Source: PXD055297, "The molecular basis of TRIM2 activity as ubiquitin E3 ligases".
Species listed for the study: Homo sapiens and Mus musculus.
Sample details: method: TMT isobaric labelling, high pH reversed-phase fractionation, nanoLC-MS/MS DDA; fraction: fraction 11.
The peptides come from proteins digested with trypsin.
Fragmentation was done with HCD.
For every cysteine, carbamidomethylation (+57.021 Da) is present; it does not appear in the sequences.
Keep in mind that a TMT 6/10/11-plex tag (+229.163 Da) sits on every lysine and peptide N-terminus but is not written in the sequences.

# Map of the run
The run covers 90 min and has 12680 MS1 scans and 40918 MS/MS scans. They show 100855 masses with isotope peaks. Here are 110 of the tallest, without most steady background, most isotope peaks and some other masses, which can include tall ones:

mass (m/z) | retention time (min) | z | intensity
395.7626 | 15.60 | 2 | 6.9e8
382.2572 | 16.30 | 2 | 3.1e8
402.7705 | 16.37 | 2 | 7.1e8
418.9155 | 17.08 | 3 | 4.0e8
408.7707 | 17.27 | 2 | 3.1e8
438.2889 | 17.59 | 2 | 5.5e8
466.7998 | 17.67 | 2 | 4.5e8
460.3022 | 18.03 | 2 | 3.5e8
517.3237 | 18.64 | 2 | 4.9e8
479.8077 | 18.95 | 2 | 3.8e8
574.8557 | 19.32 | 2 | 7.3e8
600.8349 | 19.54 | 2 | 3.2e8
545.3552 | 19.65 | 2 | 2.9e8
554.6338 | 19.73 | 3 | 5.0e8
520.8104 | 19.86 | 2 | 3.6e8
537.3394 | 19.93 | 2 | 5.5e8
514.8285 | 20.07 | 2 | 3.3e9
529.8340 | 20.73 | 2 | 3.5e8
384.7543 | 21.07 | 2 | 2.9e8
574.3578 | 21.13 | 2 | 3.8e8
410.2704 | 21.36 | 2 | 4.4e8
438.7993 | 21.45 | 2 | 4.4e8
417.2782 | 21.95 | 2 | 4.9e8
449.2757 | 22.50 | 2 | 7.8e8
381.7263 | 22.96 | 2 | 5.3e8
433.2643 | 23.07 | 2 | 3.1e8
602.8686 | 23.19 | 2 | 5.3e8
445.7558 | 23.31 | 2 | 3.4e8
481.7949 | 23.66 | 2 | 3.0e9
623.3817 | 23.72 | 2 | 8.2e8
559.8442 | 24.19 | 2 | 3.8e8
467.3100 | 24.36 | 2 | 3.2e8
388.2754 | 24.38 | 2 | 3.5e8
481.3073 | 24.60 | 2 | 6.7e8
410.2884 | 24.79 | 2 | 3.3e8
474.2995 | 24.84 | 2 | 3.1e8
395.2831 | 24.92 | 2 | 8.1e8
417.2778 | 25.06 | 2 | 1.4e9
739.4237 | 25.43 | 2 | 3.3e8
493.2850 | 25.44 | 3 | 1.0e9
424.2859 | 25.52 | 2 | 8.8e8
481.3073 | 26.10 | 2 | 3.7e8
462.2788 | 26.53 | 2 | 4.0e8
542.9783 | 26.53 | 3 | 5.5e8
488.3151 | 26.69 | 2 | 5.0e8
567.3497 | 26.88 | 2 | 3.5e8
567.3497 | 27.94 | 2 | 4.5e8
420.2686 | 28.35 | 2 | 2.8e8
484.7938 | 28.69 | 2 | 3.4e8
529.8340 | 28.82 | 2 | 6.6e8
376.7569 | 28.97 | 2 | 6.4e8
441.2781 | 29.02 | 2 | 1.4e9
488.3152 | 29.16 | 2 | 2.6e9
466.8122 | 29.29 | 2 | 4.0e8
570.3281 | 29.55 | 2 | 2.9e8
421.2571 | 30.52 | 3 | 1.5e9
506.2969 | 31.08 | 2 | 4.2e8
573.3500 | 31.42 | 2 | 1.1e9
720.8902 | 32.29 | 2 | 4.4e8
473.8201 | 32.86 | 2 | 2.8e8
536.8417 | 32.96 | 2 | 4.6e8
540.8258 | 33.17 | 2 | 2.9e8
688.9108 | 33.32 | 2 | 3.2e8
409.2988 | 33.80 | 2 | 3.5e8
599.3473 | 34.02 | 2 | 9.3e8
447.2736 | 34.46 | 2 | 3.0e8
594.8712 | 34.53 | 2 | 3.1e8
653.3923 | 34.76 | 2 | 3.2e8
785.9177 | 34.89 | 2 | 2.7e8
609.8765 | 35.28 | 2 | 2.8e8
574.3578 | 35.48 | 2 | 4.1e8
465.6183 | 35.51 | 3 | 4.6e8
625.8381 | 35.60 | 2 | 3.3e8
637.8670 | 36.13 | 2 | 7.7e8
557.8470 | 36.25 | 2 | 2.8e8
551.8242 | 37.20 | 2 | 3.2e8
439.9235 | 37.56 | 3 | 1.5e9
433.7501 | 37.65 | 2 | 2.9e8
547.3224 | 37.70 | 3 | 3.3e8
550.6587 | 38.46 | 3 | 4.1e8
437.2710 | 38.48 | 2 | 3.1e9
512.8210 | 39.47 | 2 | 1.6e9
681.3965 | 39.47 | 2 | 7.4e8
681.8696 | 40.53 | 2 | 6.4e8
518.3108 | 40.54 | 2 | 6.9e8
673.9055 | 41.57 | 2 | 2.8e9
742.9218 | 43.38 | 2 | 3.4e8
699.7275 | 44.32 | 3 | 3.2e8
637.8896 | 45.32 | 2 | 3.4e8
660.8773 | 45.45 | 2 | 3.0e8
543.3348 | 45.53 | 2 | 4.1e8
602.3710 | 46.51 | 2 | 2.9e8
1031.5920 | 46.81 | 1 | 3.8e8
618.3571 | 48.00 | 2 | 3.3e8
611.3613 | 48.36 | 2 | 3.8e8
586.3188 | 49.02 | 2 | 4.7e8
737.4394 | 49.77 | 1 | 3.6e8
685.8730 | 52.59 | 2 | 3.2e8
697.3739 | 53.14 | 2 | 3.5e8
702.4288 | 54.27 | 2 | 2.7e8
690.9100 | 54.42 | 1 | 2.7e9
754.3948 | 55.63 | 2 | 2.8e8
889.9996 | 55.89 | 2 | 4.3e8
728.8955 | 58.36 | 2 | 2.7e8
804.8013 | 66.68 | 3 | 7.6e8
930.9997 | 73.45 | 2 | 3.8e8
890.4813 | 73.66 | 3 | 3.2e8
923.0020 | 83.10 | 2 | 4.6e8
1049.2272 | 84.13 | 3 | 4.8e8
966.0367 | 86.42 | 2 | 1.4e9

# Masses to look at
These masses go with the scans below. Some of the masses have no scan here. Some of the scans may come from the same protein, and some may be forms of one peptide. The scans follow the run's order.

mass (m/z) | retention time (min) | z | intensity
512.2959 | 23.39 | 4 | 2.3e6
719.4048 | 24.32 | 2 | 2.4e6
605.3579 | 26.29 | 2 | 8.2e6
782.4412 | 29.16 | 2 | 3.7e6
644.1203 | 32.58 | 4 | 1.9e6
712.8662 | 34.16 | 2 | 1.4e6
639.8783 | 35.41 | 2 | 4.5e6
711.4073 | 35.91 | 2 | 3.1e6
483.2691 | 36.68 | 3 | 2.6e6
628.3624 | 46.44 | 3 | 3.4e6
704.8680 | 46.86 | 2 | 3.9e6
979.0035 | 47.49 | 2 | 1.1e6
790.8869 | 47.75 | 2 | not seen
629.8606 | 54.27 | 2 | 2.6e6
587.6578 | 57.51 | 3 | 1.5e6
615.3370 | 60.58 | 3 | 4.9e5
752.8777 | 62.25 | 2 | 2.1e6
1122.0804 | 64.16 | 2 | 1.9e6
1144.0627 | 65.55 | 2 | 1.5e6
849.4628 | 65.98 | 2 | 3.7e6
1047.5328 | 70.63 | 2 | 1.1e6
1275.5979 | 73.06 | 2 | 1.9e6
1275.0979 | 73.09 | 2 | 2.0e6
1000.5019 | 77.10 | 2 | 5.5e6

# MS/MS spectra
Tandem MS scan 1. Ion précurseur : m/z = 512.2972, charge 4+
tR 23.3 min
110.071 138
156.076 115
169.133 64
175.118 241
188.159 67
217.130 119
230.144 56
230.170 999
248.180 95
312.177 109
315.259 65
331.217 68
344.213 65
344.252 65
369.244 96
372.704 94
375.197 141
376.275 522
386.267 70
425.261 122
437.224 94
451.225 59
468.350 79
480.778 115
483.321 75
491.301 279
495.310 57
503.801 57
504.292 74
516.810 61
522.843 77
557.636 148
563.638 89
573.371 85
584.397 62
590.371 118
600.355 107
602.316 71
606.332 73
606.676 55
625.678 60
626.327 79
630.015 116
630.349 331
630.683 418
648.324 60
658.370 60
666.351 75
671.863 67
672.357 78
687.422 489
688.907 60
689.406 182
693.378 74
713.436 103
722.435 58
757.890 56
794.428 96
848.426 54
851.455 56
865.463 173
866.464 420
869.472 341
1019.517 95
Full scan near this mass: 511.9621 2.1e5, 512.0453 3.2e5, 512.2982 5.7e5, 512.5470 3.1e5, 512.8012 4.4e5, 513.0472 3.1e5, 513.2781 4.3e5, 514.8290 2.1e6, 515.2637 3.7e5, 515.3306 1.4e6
Ion assignments: 230.170 tag ion, 376.275 y1, 687.422 y4, 491.301 y2, 557.636 b10^3, 590.371 y3, 573.371 y6^2, 626.327 b3-17, 522.843 y5^2, 483.321 b2, 386.267 b1, 671.863 b7-17^2, 344.213 y4^2, 451.225 b5^2
Interpretation: RPCEETKPVDK
ID confidence: almost certain

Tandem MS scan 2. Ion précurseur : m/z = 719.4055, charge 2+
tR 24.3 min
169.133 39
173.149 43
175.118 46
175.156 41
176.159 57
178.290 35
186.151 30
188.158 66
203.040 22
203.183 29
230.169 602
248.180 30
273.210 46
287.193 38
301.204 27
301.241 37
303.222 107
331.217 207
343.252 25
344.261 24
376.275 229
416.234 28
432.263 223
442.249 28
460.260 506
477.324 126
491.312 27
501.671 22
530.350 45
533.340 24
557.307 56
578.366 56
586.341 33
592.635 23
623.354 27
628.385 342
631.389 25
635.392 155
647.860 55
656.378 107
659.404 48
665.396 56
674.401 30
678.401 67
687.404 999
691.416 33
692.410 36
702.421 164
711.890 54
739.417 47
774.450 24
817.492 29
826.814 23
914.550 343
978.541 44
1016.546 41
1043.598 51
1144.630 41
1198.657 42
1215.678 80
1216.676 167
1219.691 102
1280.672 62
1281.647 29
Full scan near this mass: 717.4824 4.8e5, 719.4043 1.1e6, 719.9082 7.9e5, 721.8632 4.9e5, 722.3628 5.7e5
Ion assignments: 687.404 p-64^2, 230.169 tag ion, 460.260 b2, 914.550 y7-64, 628.385 a4, 376.275 y1, 432.263 a2, 331.217 b1, 635.392 y4, 477.324 y2, 303.222 a1, 656.378 b4, 578.366 y3, 557.307 b3, 1043.598 y8-64, 739.417 b5-64, 978.541 y7, 817.492 y6-64, 442.249 b2-18
Interpretation: TEPVM(+15.99)GTTK
ID confidence: almost certain

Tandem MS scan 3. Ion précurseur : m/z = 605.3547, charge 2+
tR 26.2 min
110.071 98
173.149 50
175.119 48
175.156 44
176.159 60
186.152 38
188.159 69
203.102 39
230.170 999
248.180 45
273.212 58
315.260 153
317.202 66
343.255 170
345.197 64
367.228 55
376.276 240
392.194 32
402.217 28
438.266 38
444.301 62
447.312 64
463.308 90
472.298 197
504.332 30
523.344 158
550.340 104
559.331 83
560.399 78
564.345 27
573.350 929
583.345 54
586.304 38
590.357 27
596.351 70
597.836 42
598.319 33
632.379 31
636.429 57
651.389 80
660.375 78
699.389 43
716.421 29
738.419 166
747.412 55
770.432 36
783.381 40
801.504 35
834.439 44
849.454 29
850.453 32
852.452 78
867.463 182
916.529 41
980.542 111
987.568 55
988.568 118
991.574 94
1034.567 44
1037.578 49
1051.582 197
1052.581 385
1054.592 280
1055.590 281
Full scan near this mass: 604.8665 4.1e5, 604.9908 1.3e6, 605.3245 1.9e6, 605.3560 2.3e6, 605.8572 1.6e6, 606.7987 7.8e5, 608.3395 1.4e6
Ion assignments: 230.170 tag ion, 376.276 y1, 472.298 b2, 867.463 y6, 343.255 b1, 738.419 y5, 315.260 a1, 550.340 y3, 463.308 y2, 559.331 b3, 651.389 y4, 660.375 b4, 596.351 p-18^2, 444.301 a2, 747.412 b5, 834.439 b6, 632.379 a4, 849.454 y6-18
Interpretation: LESTSSK
ID confidence: highly likely

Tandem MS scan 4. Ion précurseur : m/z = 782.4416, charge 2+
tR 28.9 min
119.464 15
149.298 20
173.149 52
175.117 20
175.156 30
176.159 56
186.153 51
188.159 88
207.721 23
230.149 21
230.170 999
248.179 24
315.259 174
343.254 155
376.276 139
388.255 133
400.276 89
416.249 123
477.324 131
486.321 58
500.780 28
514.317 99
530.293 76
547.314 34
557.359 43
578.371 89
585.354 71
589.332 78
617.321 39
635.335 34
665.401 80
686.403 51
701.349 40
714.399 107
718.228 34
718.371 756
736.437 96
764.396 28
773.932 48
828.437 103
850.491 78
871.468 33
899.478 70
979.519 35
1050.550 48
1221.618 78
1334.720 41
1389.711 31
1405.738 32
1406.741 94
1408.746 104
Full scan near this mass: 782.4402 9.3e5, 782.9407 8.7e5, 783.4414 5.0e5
Ion assignments: 230.170 tag ion, 315.259 a1, 343.254 b1, 376.276 y1, 477.324 y2, 714.399 b5, 828.437 b6, 514.317 b3, 736.437 y5, 400.276 b2, 578.371 y3, 665.401 y4, 850.491 y6, 1221.618 y10, 585.354 b4, 899.478 b7, 486.321 a3, 686.403 a5, 1050.550 y8, 773.932 p-17^2, 557.359 a4, 979.519 y7
Interpretation: IGNAENASTTK
ID confidence: almost certain

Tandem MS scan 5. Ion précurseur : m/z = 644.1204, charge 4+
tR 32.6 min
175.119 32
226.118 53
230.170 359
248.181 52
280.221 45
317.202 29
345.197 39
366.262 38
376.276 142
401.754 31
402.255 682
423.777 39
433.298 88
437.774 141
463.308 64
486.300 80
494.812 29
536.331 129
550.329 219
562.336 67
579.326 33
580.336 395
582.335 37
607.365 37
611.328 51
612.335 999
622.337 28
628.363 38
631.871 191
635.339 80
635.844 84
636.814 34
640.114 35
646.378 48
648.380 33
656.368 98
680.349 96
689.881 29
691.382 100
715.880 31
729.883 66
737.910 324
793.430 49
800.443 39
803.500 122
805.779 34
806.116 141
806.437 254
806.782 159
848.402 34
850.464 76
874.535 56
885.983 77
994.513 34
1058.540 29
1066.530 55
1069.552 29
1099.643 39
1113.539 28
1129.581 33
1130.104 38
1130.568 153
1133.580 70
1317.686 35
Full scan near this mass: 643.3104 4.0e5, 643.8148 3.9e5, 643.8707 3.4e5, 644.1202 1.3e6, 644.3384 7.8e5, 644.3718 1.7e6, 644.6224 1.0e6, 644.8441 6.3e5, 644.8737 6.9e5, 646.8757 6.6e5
Ion assignments: 402.255 b3^2, 230.170 tag ion, 737.910 y9^2, 550.329 b6^2, 631.871 y7^2, 376.276 y1, 437.774 b4^2, 803.500 b3, 691.382 y4, 656.368 b8^2, 433.298 y2, 486.300 b5^2, 885.983 y12^2, 850.464 y11^2, 562.336 y3, 874.535 b4, 793.430 y10-17^2, 1099.643 b6, 628.363 b11^3, 582.335 y6^2
Interpretation: KTDAPQPDVKDEEGK
ID confidence: almost certain

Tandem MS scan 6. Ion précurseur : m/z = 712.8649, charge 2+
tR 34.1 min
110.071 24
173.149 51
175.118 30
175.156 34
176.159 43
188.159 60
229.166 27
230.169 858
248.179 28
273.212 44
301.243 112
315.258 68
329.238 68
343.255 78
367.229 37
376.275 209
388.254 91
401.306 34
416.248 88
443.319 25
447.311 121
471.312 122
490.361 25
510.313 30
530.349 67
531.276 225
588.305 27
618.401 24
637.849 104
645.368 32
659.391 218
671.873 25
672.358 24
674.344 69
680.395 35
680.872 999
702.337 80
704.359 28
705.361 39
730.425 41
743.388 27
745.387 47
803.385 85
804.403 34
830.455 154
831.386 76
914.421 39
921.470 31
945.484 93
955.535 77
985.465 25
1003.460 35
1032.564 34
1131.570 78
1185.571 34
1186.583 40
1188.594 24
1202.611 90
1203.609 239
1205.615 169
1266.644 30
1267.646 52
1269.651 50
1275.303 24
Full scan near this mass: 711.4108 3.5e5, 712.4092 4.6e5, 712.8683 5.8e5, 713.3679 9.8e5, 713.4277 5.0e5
Ion assignments: 230.169 tag ion, 531.276 b2, 659.391 y4-64, 376.275 y1, 830.455 y6-64, 447.311 y2, 945.484 y7-64, 388.254 a1, 416.248 b1, 803.385 a5, 702.337 b4, 831.386 b5, 674.344 a4, 530.349 y3-64, 914.421 b6-64
Interpretation: WDGNEM(+15.99)AK
ID confidence: almost certain

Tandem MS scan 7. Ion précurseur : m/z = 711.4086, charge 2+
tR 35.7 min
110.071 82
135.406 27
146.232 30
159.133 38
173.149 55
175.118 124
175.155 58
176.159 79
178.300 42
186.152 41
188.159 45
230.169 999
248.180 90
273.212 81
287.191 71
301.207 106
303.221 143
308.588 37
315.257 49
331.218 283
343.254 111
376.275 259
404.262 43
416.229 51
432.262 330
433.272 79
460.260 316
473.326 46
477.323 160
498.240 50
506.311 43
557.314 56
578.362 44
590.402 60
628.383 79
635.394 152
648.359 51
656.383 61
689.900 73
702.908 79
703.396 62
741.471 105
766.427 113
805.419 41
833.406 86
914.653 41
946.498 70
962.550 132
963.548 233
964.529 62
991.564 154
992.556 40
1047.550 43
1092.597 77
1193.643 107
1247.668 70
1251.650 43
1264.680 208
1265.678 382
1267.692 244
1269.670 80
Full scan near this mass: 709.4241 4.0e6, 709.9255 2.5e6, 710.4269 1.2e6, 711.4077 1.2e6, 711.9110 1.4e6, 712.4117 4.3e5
Compared with scan 2, this peptide measures about 15.99 Da lighter. Shared peaks include that scan's b1, b2, b3, b4, y1, y2, y3 and y4. Shifted by that mass: scan 2's y7 to 962.550.
Ion assignments: 230.169 tag ion, 432.262 a2, 460.260 b2, 331.218 b1, 376.275 y1, 477.323 y2, 635.394 y4, 303.221 a1, 962.550 y7, 766.427 y5, 628.383 a4, 656.383 b4, 557.314 b3, 578.362 y3
Interpretation: TEPVMGTTK
ID confidence: almost certain

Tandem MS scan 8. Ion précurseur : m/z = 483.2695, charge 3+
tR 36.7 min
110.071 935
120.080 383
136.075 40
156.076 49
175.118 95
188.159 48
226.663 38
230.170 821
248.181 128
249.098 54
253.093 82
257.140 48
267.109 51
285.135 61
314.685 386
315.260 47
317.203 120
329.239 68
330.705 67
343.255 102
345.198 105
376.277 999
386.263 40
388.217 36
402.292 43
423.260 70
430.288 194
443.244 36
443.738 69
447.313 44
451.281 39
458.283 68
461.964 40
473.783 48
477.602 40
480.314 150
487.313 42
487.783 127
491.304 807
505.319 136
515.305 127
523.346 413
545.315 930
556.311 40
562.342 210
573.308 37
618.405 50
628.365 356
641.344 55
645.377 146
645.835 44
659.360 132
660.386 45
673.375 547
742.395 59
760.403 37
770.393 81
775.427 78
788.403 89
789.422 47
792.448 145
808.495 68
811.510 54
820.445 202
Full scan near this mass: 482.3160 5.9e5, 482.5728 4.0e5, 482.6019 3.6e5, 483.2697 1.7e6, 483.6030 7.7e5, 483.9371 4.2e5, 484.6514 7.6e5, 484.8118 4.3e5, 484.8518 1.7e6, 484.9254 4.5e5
Ion assignments: 376.277 y1, 110.071 immonium H, 545.315 b3, 230.170 tag ion, 491.304 y2, 673.375 b4, 314.685 y3^2, 120.080 immonium F, 628.365 y3, 820.445 b5, 430.288 b2, 645.377 a4, 792.448 a5, 317.203 b1, 253.093 internal HD, 775.427 y4, 443.738 y5-17^2, 285.135 internal FH, 257.140 internal FH-28, 402.292 a2, 477.602 p-17^3, 388.217 y4^2, 443.244 y5-18^2
Interpretation: SLDQFHDK
ID confidence: almost certain

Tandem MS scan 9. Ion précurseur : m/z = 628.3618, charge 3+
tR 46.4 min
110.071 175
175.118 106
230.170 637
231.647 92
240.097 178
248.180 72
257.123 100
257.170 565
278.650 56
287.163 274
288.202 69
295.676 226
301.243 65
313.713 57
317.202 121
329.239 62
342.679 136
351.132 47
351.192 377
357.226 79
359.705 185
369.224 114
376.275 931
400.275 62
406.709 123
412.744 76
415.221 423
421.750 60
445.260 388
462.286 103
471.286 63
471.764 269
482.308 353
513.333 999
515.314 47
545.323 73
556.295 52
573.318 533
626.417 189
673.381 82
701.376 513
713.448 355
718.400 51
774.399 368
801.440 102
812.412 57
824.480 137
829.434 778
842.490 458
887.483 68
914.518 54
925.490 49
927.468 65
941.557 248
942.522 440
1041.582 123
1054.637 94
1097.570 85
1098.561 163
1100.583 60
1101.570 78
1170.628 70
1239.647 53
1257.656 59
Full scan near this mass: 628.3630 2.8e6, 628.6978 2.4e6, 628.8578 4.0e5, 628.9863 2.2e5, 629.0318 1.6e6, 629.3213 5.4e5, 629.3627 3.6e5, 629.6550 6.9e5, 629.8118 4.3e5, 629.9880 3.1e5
Ion assignments: 513.333 y2, 376.275 y1, 829.434 b5, 230.170 tag ion, 257.170 y2^2, 573.318 b3, 701.376 b4, 842.490 y5, 942.522 b6, 445.260 b2, 713.448 y4, 941.557 y6, 626.417 y3, 110.071 immonium H, 824.480 y5-18, 1041.582 b7, 317.202 b1, 801.440 a5, 257.123 internal QQ, 1054.637 y7, 673.381 a4, 357.226 y4^2, 412.744 y5-18^2, 545.323 a3, 1170.628 b8, 471.286 y6^2, 421.750 y5^2, 1257.656 b9, 313.713 y3^2, 812.412 b5-17, 914.518 a6, 1239.647 b9-18, 556.295 b3-17, 925.490 b6-17
Interpretation: SQQQQLVESLHK
ID confidence: almost certain

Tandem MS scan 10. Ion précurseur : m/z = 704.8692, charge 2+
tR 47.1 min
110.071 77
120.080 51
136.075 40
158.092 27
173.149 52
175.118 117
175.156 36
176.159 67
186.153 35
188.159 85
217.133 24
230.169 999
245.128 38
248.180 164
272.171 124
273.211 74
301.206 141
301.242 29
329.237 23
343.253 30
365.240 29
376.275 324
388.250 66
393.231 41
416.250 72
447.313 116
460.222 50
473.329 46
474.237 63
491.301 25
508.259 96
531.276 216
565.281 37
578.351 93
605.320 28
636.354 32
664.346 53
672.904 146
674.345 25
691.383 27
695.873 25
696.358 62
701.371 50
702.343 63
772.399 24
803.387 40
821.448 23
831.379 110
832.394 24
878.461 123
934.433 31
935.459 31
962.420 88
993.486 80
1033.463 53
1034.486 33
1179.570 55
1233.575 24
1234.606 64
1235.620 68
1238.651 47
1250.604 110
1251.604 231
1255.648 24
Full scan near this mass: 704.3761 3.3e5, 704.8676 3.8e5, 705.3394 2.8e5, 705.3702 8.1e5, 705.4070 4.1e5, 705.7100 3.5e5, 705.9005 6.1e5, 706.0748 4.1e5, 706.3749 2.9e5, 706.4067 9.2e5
Against scan 6, this peptide measures about 15.99 Da lighter. Recurring here: scan 6's b1, b2, b4, b5, y1 and y2.
Ion assignments: 230.169 tag ion, 376.275 y1, 531.276 b2, 878.461 y6, 447.313 y2, 831.379 b5, 578.351 y3, 962.420 b6, 993.486 y7, 416.250 b1, 388.250 a1, 702.343 b4, 696.358 p-17^2, 1033.463 b7, 803.387 a5, 934.433 a6, 695.873 p-18^2, 674.345 a4, 821.448 y5
Interpretation: WDGNEMAK
ID confidence: almost certain

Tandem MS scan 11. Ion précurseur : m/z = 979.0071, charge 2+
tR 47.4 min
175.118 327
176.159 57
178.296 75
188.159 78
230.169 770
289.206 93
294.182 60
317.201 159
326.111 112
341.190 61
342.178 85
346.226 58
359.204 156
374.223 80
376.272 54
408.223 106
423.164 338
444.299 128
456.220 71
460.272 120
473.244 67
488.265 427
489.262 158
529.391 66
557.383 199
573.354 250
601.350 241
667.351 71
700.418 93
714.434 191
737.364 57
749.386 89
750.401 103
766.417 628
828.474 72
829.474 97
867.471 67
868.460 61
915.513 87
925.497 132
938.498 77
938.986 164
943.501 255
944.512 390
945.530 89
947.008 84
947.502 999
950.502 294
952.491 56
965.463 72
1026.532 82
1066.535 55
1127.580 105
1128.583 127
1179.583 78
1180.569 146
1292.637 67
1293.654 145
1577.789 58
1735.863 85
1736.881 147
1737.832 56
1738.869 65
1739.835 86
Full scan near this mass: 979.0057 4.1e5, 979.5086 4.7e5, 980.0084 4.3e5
Ion assignments: 230.169 tag ion, 766.417 y7, 488.265 b3, 175.118 y1, 950.502 y9-64, 943.501 b7, 573.354 a4, 601.350 b4, 714.434 b5, 317.201 b1, 359.204 y3, 925.497 b7-18, 1128.583 b9-64 isotope, 460.272 a3, 408.223 internal PPVN, 1127.580 b9-64, 289.206 a1, 749.386 y7-17, 342.178 y3-17, 1026.532 b8-64, 374.223 b2, 828.474 b6, 456.220 y4-17, 867.471 y8, 473.244 y4, 341.190 y3-18, 294.182 internal PPV, 346.226 a2
Interpretation: SGNLLNDM(+15.99)TPPVNPSR
ID confidence: almost certain

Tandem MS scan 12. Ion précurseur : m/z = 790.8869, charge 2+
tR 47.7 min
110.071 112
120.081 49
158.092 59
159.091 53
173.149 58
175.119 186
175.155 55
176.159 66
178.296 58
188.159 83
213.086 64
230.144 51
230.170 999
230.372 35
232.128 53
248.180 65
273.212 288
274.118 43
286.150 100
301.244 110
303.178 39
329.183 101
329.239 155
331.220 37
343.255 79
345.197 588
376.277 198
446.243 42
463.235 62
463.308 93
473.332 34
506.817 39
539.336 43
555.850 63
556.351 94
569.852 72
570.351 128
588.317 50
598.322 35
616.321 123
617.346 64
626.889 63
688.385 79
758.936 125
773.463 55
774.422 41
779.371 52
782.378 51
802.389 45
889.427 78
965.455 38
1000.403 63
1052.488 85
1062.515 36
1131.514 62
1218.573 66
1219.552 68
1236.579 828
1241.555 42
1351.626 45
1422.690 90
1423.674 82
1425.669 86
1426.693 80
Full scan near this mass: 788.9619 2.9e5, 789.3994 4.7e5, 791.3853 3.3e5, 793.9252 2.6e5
Ion assignments: 230.170 tag ion, 1236.579 y10, 345.197 b1, 175.119 y1, 616.321 b4, 286.150 y2-17, 1052.488 y8, 889.427 b6, 1219.552 y10-17, 1218.573 y10-18, 1131.514 b8, 158.092 y1-17, 159.091 immonium W, 779.371 y6, 782.378 p-17^2, 588.317 a4, 120.081 immonium F, 802.389 b5, 303.178 y2, 965.455 y7
Interpretation: DPSSWSNQFQR
ID confidence: almost certain

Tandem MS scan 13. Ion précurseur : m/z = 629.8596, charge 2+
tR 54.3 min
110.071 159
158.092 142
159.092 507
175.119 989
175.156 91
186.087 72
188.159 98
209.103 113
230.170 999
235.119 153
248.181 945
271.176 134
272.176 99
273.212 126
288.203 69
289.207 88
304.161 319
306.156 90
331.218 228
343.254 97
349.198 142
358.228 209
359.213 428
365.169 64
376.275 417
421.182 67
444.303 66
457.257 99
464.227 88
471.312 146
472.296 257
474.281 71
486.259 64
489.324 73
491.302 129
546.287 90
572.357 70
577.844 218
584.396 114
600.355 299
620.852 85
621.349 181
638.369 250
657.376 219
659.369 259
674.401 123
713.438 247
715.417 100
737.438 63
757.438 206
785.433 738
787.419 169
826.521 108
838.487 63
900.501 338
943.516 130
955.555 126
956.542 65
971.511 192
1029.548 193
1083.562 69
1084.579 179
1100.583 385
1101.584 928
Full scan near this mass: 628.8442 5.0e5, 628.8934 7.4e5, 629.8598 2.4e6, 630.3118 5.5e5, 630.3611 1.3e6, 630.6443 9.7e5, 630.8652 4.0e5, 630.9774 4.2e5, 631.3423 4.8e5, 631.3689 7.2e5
Ion assignments: 230.170 tag ion, 175.119 y1, 785.433 b5, 159.092 immonium W, 359.213 b1, 900.501 y7, 600.355 b3, 472.296 b2, 331.218 a1, 657.376 b4, 757.438 a5, 971.511 b6, 621.349 p-17^2, 787.419 y6, 158.092 y1-17, 271.176 y2-17, 943.516 a6, 457.257 y3-17, 620.852 p-18^2, 186.087 internal QG, 474.281 y3, 572.357 a3, 288.203 y2, 444.303 a2
Interpretation: ELQGQWLR
ID confidence: almost certain

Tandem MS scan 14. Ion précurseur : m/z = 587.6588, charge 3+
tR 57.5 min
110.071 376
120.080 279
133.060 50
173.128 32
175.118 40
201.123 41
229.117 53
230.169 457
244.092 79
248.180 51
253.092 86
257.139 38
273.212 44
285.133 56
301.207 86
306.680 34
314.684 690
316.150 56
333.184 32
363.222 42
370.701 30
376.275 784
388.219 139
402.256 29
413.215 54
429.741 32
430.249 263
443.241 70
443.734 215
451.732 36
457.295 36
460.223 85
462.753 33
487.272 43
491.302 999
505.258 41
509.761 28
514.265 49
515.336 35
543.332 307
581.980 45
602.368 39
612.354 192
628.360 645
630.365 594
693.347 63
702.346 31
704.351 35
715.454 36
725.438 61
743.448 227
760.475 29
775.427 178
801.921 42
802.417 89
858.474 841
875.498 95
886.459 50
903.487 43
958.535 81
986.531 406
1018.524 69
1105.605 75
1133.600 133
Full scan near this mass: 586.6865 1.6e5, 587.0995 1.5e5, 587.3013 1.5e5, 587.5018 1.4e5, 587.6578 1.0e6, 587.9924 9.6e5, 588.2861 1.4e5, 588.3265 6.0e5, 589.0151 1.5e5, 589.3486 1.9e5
Compared with scan 8, this peptide measures about 313.17 Da heavier. Recurring here: scan 8's y1, y2, y3, y3^2, y4 and y4^2. Moved by the same mass: scan 8's b1 to 630.365 (b4 here), b2 to 743.448 (b5 here), b3 to 858.474 (b6 here), b4 to 986.531 (b7 here), b5 to 1133.600 (b8 here).
Ion assignments: 491.302 y2, 858.474 b6, 376.275 y1, 314.684 y3^2, 628.360 y3, 630.365 b4, 230.169 tag ion, 986.531 b7, 110.071 immonium H, 543.332 b3, 120.080 immonium F, 430.249 b2, 743.448 b5, 443.734 y5-17^2, 612.354 b4-18, 775.427 y4, 388.219 y4^2, 1133.600 b8, 253.092 internal HD, 301.207 b1, 958.535 a7, 244.092 internal DQ, 1105.605 a8, 443.241 y5-18^2, 693.347 b10^2, 725.438 b5-18, 285.133 internal FH, 316.150 internal SLD, 229.117 internal LD, 886.459 y5-17, 581.980 p-17^3, 273.212 a1, 903.487 y5, 201.123 internal LS, 602.368 a4, 257.139 internal FH-28, 715.454 a5, 515.336 a3, 173.128 internal LS-28, 402.256 a2, 509.761 y6^2
Interpretation: AELSLDQFHDK
ID confidence: almost certain

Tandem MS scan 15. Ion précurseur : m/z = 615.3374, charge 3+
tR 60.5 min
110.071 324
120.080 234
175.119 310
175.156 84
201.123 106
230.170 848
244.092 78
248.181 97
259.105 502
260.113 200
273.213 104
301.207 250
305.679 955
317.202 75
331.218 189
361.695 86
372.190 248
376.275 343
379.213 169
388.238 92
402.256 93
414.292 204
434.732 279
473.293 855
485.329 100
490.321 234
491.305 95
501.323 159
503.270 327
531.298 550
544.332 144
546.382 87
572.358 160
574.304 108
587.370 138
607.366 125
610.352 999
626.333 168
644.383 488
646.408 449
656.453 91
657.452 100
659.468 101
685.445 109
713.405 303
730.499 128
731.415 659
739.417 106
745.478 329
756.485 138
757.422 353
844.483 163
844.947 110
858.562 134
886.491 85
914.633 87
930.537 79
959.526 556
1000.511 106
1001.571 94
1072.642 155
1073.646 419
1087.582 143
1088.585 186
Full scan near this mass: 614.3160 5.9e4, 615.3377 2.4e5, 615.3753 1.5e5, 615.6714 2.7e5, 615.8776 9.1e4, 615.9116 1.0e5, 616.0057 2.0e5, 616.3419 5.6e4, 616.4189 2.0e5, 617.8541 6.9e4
Ion assignments: 610.352 y3, 305.679 y3^2, 473.293 y2, 230.170 tag ion, 731.415 b5, 959.526 b7, 531.298 b3, 644.383 b4, 757.422 y4, 376.275 y1, 110.071 immonium H, 713.405 b5-18, 434.732 y5-17^2, 120.080 immonium F, 331.218 b1, 1088.585 b8 isotope, 379.213 y4^2, 1087.582 b8, 201.123 internal LS, 1000.511 y6, 402.256 b2, 244.092 internal DQ
Interpretation: TAELSLDQFHD(-18.01)K
ID confidence: highly likely

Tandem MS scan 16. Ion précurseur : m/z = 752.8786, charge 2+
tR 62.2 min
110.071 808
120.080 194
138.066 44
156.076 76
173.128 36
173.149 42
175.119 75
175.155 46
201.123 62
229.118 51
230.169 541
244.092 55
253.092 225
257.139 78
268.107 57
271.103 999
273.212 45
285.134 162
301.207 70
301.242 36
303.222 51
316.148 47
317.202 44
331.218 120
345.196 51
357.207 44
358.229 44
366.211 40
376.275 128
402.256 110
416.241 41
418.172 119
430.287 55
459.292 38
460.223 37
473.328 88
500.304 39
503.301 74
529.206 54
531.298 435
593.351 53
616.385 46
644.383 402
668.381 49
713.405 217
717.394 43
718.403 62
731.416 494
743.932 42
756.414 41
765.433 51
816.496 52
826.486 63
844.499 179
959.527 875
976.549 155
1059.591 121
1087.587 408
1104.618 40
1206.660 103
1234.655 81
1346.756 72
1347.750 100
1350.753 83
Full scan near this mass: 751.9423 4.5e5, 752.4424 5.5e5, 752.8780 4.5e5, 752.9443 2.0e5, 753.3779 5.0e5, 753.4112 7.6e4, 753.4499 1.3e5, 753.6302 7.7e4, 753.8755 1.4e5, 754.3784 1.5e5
Relative to scan 15, this peptide measures about 339.25 Da lighter. The peaks in common include that scan's b1, b2, b3, b4, b5, b7 and b8. Moved by the same mass: that scan's y3 to 271.103 (y2 here), y4 to 418.172 (y3 here).
Ion assignments: 271.103 y2, 959.527 b7, 110.071 immonium H, 230.169 tag ion, 731.416 b5, 531.298 b3, 1087.587 b8, 644.383 b4, 253.092 y2-18, 713.405 b5-18, 120.080 immonium F, 844.499 b6, 285.134 internal FH, 1059.591 a8, 331.218 b1, 418.172 y3, 402.256 b2, 1206.660 a9, 1234.655 b9, 257.139 internal FH-28, 503.301 a3, 826.486 b6-18, 201.123 internal LS, 244.092 internal DQ, 529.206 y4-17, 303.222 a1, 229.118 internal LD, 316.148 internal SLD, 616.385 a4, 173.128 internal LS-28
Interpretation: TAELSLDQFHD
ID confidence: almost certain

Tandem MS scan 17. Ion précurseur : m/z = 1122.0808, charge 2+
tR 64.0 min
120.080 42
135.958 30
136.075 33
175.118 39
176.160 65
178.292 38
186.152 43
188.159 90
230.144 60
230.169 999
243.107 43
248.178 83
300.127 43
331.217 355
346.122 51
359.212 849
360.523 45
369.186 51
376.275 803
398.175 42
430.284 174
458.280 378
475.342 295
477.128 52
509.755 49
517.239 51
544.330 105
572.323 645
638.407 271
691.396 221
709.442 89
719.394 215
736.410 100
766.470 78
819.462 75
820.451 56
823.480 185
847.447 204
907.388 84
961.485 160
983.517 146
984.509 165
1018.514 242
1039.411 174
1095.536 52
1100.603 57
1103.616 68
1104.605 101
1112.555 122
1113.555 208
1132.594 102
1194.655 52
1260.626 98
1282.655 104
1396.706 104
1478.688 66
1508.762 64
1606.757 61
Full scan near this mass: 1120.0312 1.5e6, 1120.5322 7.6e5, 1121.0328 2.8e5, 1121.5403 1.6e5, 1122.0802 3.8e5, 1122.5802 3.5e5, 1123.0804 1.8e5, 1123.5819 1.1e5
Ion assignments: 230.169 tag ion, 359.212 b1, 376.275 y1, 572.323 b3, 458.280 b2, 331.217 a1, 475.342 y2, 638.407 y3, 1018.514 b7, 691.396 a4, 719.394 b4, 1113.555 p-17^2, 847.447 b5, 823.480 y6, 430.284 a2, 961.485 b6, 983.517 y7, 1112.555 y8, 544.330 a3, 1396.706 y11, 1282.655 y10, 1260.626 b9, 709.442 y4, 766.470 y5, 1095.536 y8-17, 300.127 internal QNG, 243.107 internal QN, 120.080 immonium F, 136.075 immonium Y
Interpretation: EVNFQNGIECGGAYVK
ID confidence: almost certain

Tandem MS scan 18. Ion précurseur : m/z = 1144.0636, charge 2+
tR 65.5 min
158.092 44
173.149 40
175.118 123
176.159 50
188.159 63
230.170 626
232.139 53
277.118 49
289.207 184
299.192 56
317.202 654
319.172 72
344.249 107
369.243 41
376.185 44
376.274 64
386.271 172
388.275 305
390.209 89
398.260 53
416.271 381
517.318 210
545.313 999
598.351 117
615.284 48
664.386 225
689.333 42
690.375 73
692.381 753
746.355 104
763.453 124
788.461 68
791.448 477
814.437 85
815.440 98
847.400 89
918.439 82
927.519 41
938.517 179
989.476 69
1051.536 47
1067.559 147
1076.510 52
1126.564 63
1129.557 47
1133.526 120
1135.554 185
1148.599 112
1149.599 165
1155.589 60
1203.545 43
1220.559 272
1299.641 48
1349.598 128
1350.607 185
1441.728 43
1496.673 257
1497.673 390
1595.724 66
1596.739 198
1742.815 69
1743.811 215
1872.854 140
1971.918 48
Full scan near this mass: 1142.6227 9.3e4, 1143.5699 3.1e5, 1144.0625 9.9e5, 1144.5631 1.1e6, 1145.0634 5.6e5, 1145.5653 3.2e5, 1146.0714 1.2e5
Ion assignments: 545.313 b3, 692.381 b4, 317.202 b1, 230.170 tag ion, 791.448 b5, 1497.673 y16 isotope, 416.271 b2, 388.275 a2, 1220.559 y14, 1496.673 y16, 664.386 a4, 517.318 a3, 1350.607 y15 isotope, 1135.554 p-17^2, 289.207 a1, 938.517 b6, 1067.559 b7, 1349.598 y15, 763.453 a5, 175.118 y1, 1133.526 y13, 746.355 y8, 390.209 y4, 847.400 y9, 918.439 y10, 319.172 y3, 989.476 y11, 1742.815 y18, 398.260 b2-18, 232.139 y2, 1076.510 y12, 277.118 internal EF, 615.284 y6-17, 158.092 y1-17, 376.185 internal VEF, 689.333 y7
Interpretation: SVEFVFESGSAATGGNQASGR
ID confidence: almost certain

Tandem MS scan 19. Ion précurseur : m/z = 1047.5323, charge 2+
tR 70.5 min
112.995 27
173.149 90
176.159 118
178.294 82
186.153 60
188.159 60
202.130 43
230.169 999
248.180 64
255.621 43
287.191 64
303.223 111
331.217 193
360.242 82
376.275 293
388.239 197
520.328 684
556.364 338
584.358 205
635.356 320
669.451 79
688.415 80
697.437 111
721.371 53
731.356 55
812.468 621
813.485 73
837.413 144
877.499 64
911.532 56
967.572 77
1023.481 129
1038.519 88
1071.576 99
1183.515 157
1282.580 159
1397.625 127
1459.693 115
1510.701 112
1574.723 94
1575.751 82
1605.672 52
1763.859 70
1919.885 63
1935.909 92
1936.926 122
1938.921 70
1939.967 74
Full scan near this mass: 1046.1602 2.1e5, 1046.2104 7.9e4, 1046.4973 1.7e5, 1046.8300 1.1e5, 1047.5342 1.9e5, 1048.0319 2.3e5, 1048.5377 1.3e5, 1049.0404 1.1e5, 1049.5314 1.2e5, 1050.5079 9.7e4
Ion assignments: 230.169 tag ion, 520.328 y3, 812.468 b6, 556.364 a4, 635.356 y4, 376.275 y1, 584.358 b4, 388.239 b2, 331.217 b1, 1282.580 y9, 1183.515 y8, 837.413 y6, 1023.481 y7, 1397.625 y10, 1459.693 b11, 1510.701 y11, 697.437 b5, 303.223 a1, 1071.576 b8, 1574.723 b12, 1038.519 p-18^2, 360.242 a2, 669.451 a5, 1763.859 y14, 911.532 b7
Interpretation: TGPVLDVCWSDDGSK
ID confidence: almost certain

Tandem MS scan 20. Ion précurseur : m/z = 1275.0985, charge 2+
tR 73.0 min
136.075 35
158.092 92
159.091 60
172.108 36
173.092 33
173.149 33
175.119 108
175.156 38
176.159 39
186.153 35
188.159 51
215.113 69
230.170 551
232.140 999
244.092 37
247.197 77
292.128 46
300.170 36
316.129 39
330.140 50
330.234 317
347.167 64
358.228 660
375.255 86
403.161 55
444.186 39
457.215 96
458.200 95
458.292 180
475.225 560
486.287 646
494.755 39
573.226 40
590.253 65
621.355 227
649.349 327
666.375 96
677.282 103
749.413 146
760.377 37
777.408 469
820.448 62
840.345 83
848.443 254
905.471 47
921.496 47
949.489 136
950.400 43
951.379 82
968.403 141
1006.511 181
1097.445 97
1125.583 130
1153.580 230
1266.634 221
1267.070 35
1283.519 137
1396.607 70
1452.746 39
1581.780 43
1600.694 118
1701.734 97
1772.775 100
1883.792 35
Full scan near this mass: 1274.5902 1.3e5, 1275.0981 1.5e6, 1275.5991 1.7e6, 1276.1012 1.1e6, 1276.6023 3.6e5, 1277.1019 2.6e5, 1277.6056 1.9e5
Ion assignments: 232.140 y2, 358.228 b1, 486.287 b2, 475.225 y4, 230.170 tag ion, 777.408 b4, 649.349 b3, 330.234 a1, 848.443 b5, 1153.580 b8, 621.355 a3, 1006.511 b7, 458.292 a2, 749.413 a4, 968.403 y8, 1283.519 y10, 949.489 b6, 1125.583 a8, 1600.694 y13, 175.119 y1, 677.282 y6, 1772.775 y15, 1701.734 y14, 1097.445 y9, 457.215 y4-18, 458.200 y4-17, 158.092 y1-17, 840.345 y7, 951.379 y8-17, 1396.607 y11, 215.113 y2-17, 590.253 y5, 347.167 y3, 820.448 a5, 159.091 immonium W, 330.140 y3-17, 921.496 a6, 292.128 internal QY, 950.400 y8-18, 1581.780 b11, 573.226 y5-17, 1452.746 b10, 444.186 internal WEQ, 316.129 internal WE, 760.377 b4-17, 244.092 internal DQ, 300.170 internal LW, 136.075 immonium Y, 173.092 internal AT
Interpretation: QQYQATGFLWEQYSDQDGR
ID confidence: almost certain

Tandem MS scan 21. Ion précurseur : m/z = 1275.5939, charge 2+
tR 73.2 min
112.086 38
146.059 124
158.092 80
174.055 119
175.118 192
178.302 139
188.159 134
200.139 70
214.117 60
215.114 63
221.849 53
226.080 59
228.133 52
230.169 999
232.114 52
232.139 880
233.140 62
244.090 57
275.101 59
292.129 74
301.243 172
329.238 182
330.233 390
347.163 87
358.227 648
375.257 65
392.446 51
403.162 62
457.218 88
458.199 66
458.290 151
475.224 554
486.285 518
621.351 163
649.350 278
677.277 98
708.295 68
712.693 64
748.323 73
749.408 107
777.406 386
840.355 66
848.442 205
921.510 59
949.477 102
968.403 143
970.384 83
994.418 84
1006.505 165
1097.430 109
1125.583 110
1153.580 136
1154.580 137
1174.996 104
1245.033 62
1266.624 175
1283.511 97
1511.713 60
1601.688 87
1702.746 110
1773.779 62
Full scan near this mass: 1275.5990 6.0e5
Ion assignments: 230.169 tag ion, 232.139 y2, 358.227 b1, 475.224 y4, 486.285 b2, 330.233 a1, 777.406 b4, 649.350 b3, 848.442 b5, 175.118 y1, 1006.505 b7, 621.351 a3, 458.290 a2, 968.403 y8, 1154.580 b8 isotope, 1153.580 b8, 1125.583 a8, 749.408 a4, 677.277 y6, 1283.511 y10, 457.218 y4-18, 347.163 y3, 158.092 y1-17, 292.129 internal QY, 458.199 y4-17, 215.114 y2-17, 244.090 internal DQ, 112.086 immonium R-17
Interpretation: QQYQATGFLWEQYSDQDGR picked at isotope +1
ID confidence: about even

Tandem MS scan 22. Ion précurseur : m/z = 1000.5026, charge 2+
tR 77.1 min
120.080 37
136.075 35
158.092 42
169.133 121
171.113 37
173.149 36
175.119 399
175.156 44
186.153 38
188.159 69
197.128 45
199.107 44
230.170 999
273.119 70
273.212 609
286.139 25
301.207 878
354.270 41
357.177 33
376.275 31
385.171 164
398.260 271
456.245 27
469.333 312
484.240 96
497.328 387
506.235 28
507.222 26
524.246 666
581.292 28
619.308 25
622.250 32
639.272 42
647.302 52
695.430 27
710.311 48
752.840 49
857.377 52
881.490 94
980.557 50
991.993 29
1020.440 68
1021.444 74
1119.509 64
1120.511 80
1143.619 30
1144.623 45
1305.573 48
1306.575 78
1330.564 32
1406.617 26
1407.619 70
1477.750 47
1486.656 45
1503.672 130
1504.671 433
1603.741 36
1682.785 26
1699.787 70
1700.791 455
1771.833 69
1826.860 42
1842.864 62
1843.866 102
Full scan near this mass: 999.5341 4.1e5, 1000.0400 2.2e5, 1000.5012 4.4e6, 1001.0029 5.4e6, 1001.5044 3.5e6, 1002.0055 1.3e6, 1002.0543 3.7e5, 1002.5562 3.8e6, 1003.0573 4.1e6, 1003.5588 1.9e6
Ion assignments: 230.170 tag ion, 301.207 b1, 524.246 y4, 273.212 a1, 175.119 y1, 497.328 b3, 469.333 a3, 398.260 b2, 385.171 internal PTGE, 1503.672 y13, 169.133 internal PV-28, 484.240 internal PTGEV, 881.490 b7, 1120.511 y9 isotope, 1021.444 y8 isotope, 273.119 y2-17, 1699.787 y15, 1020.440 y8, 1119.509 y9, 857.377 y7, 647.302 internal PTGEVY, 980.557 b8, 1305.573 y11, 710.311 y6, 1486.656 y13-17, 197.128 internal PV, 199.107 internal PT, 639.272 y5, 158.092 y1-17, 171.113 internal PT-28, 120.080 immonium F, 136.075 immonium Y, 622.250 y5-17, 1143.619 b9, 991.993 p-17^2, 506.235 y4-18, 581.292 internal PVPTGE, 695.430 b5, 507.222 y4-17, 1406.617 y12, 286.139 internal GEV
Interpretation: APVPTGEVYFADSFDR
ID confidence: almost certain

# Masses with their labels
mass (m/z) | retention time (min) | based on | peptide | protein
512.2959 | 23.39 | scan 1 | RPCEETKPVDK | Rbbp6
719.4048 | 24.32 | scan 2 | TEPVM(+15.99)GTTK | Rbbp6
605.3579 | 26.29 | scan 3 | LESTSSK | Rbbp6
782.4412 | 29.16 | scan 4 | IGNAENASTTK | Rbbp6
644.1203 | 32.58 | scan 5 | KTDAPQPDVKDEEGK | Canx
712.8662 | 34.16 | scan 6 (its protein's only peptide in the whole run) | WDGNEM(+15.99)AK | Babam2 (rests on one peptide)
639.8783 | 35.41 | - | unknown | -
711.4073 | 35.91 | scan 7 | TEPVMGTTK | Rbbp6
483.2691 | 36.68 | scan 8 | SLDQFHDK | Canx
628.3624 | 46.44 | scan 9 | SQQQQLVESLHK | Nup54
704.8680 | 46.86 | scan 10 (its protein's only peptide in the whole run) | WDGNEMAK | Babam2 (rests on one peptide)
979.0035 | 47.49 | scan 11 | SGNLLNDM(+15.99)TPPVNPSR | Canx
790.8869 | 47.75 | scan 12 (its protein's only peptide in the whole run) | DPSSWSNQFQR | Pard3 (rests on one peptide)
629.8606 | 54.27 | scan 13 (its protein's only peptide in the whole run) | ELQGQWLR | Etnk1 (rests on one peptide)
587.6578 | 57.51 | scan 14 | AELSLDQFHDK | Canx
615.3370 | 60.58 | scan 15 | TAELSLDQFHD(-18.01)K | Canx
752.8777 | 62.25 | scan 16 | TAELSLDQFHD | Canx
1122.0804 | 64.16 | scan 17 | EVNFQNGIECGGAYVK | Canx
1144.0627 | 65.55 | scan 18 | SVEFVFESGSAATGGNQASGR | Mogs
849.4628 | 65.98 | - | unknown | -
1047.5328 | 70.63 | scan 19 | TGPVLDVCWSDDGSK | Rae1
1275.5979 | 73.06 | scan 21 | QQYQATGFLWEQYSDQDGR picked at isotope +1 (only a guess) | Mogs, if the peptide is right
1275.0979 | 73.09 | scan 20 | QQYQATGFLWEQYSDQDGR | Mogs
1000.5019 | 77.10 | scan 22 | APVPTGEVYFADSFDR | Canx

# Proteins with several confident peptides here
- Scans 1, 2, 3, 4 and 7: 4 peptides of E3 ubiquitin-protein ligase RBBP6 (Rbbp6, P97868). These scans cover residues 92-100, 1220-1230, 1236-1242 and 1553-1563 of its 1790 residues.
- Scans 5, 8, 11, 14, 15, 16, 17 and 22: 8 peptides of Calnexin (Canx, P35564). These scans cover residues 63-78, 152-167, 172-183, 260-275 and 517-531 of its 591 residues.
- Scans 18 and 20: 2 peptides of Mannosyl-oligosaccharide glucosidase (Mogs, Q80UM7). These scans cover residues 328-348 and 794-812 of its 834 residues. Scan 21 may belong here too.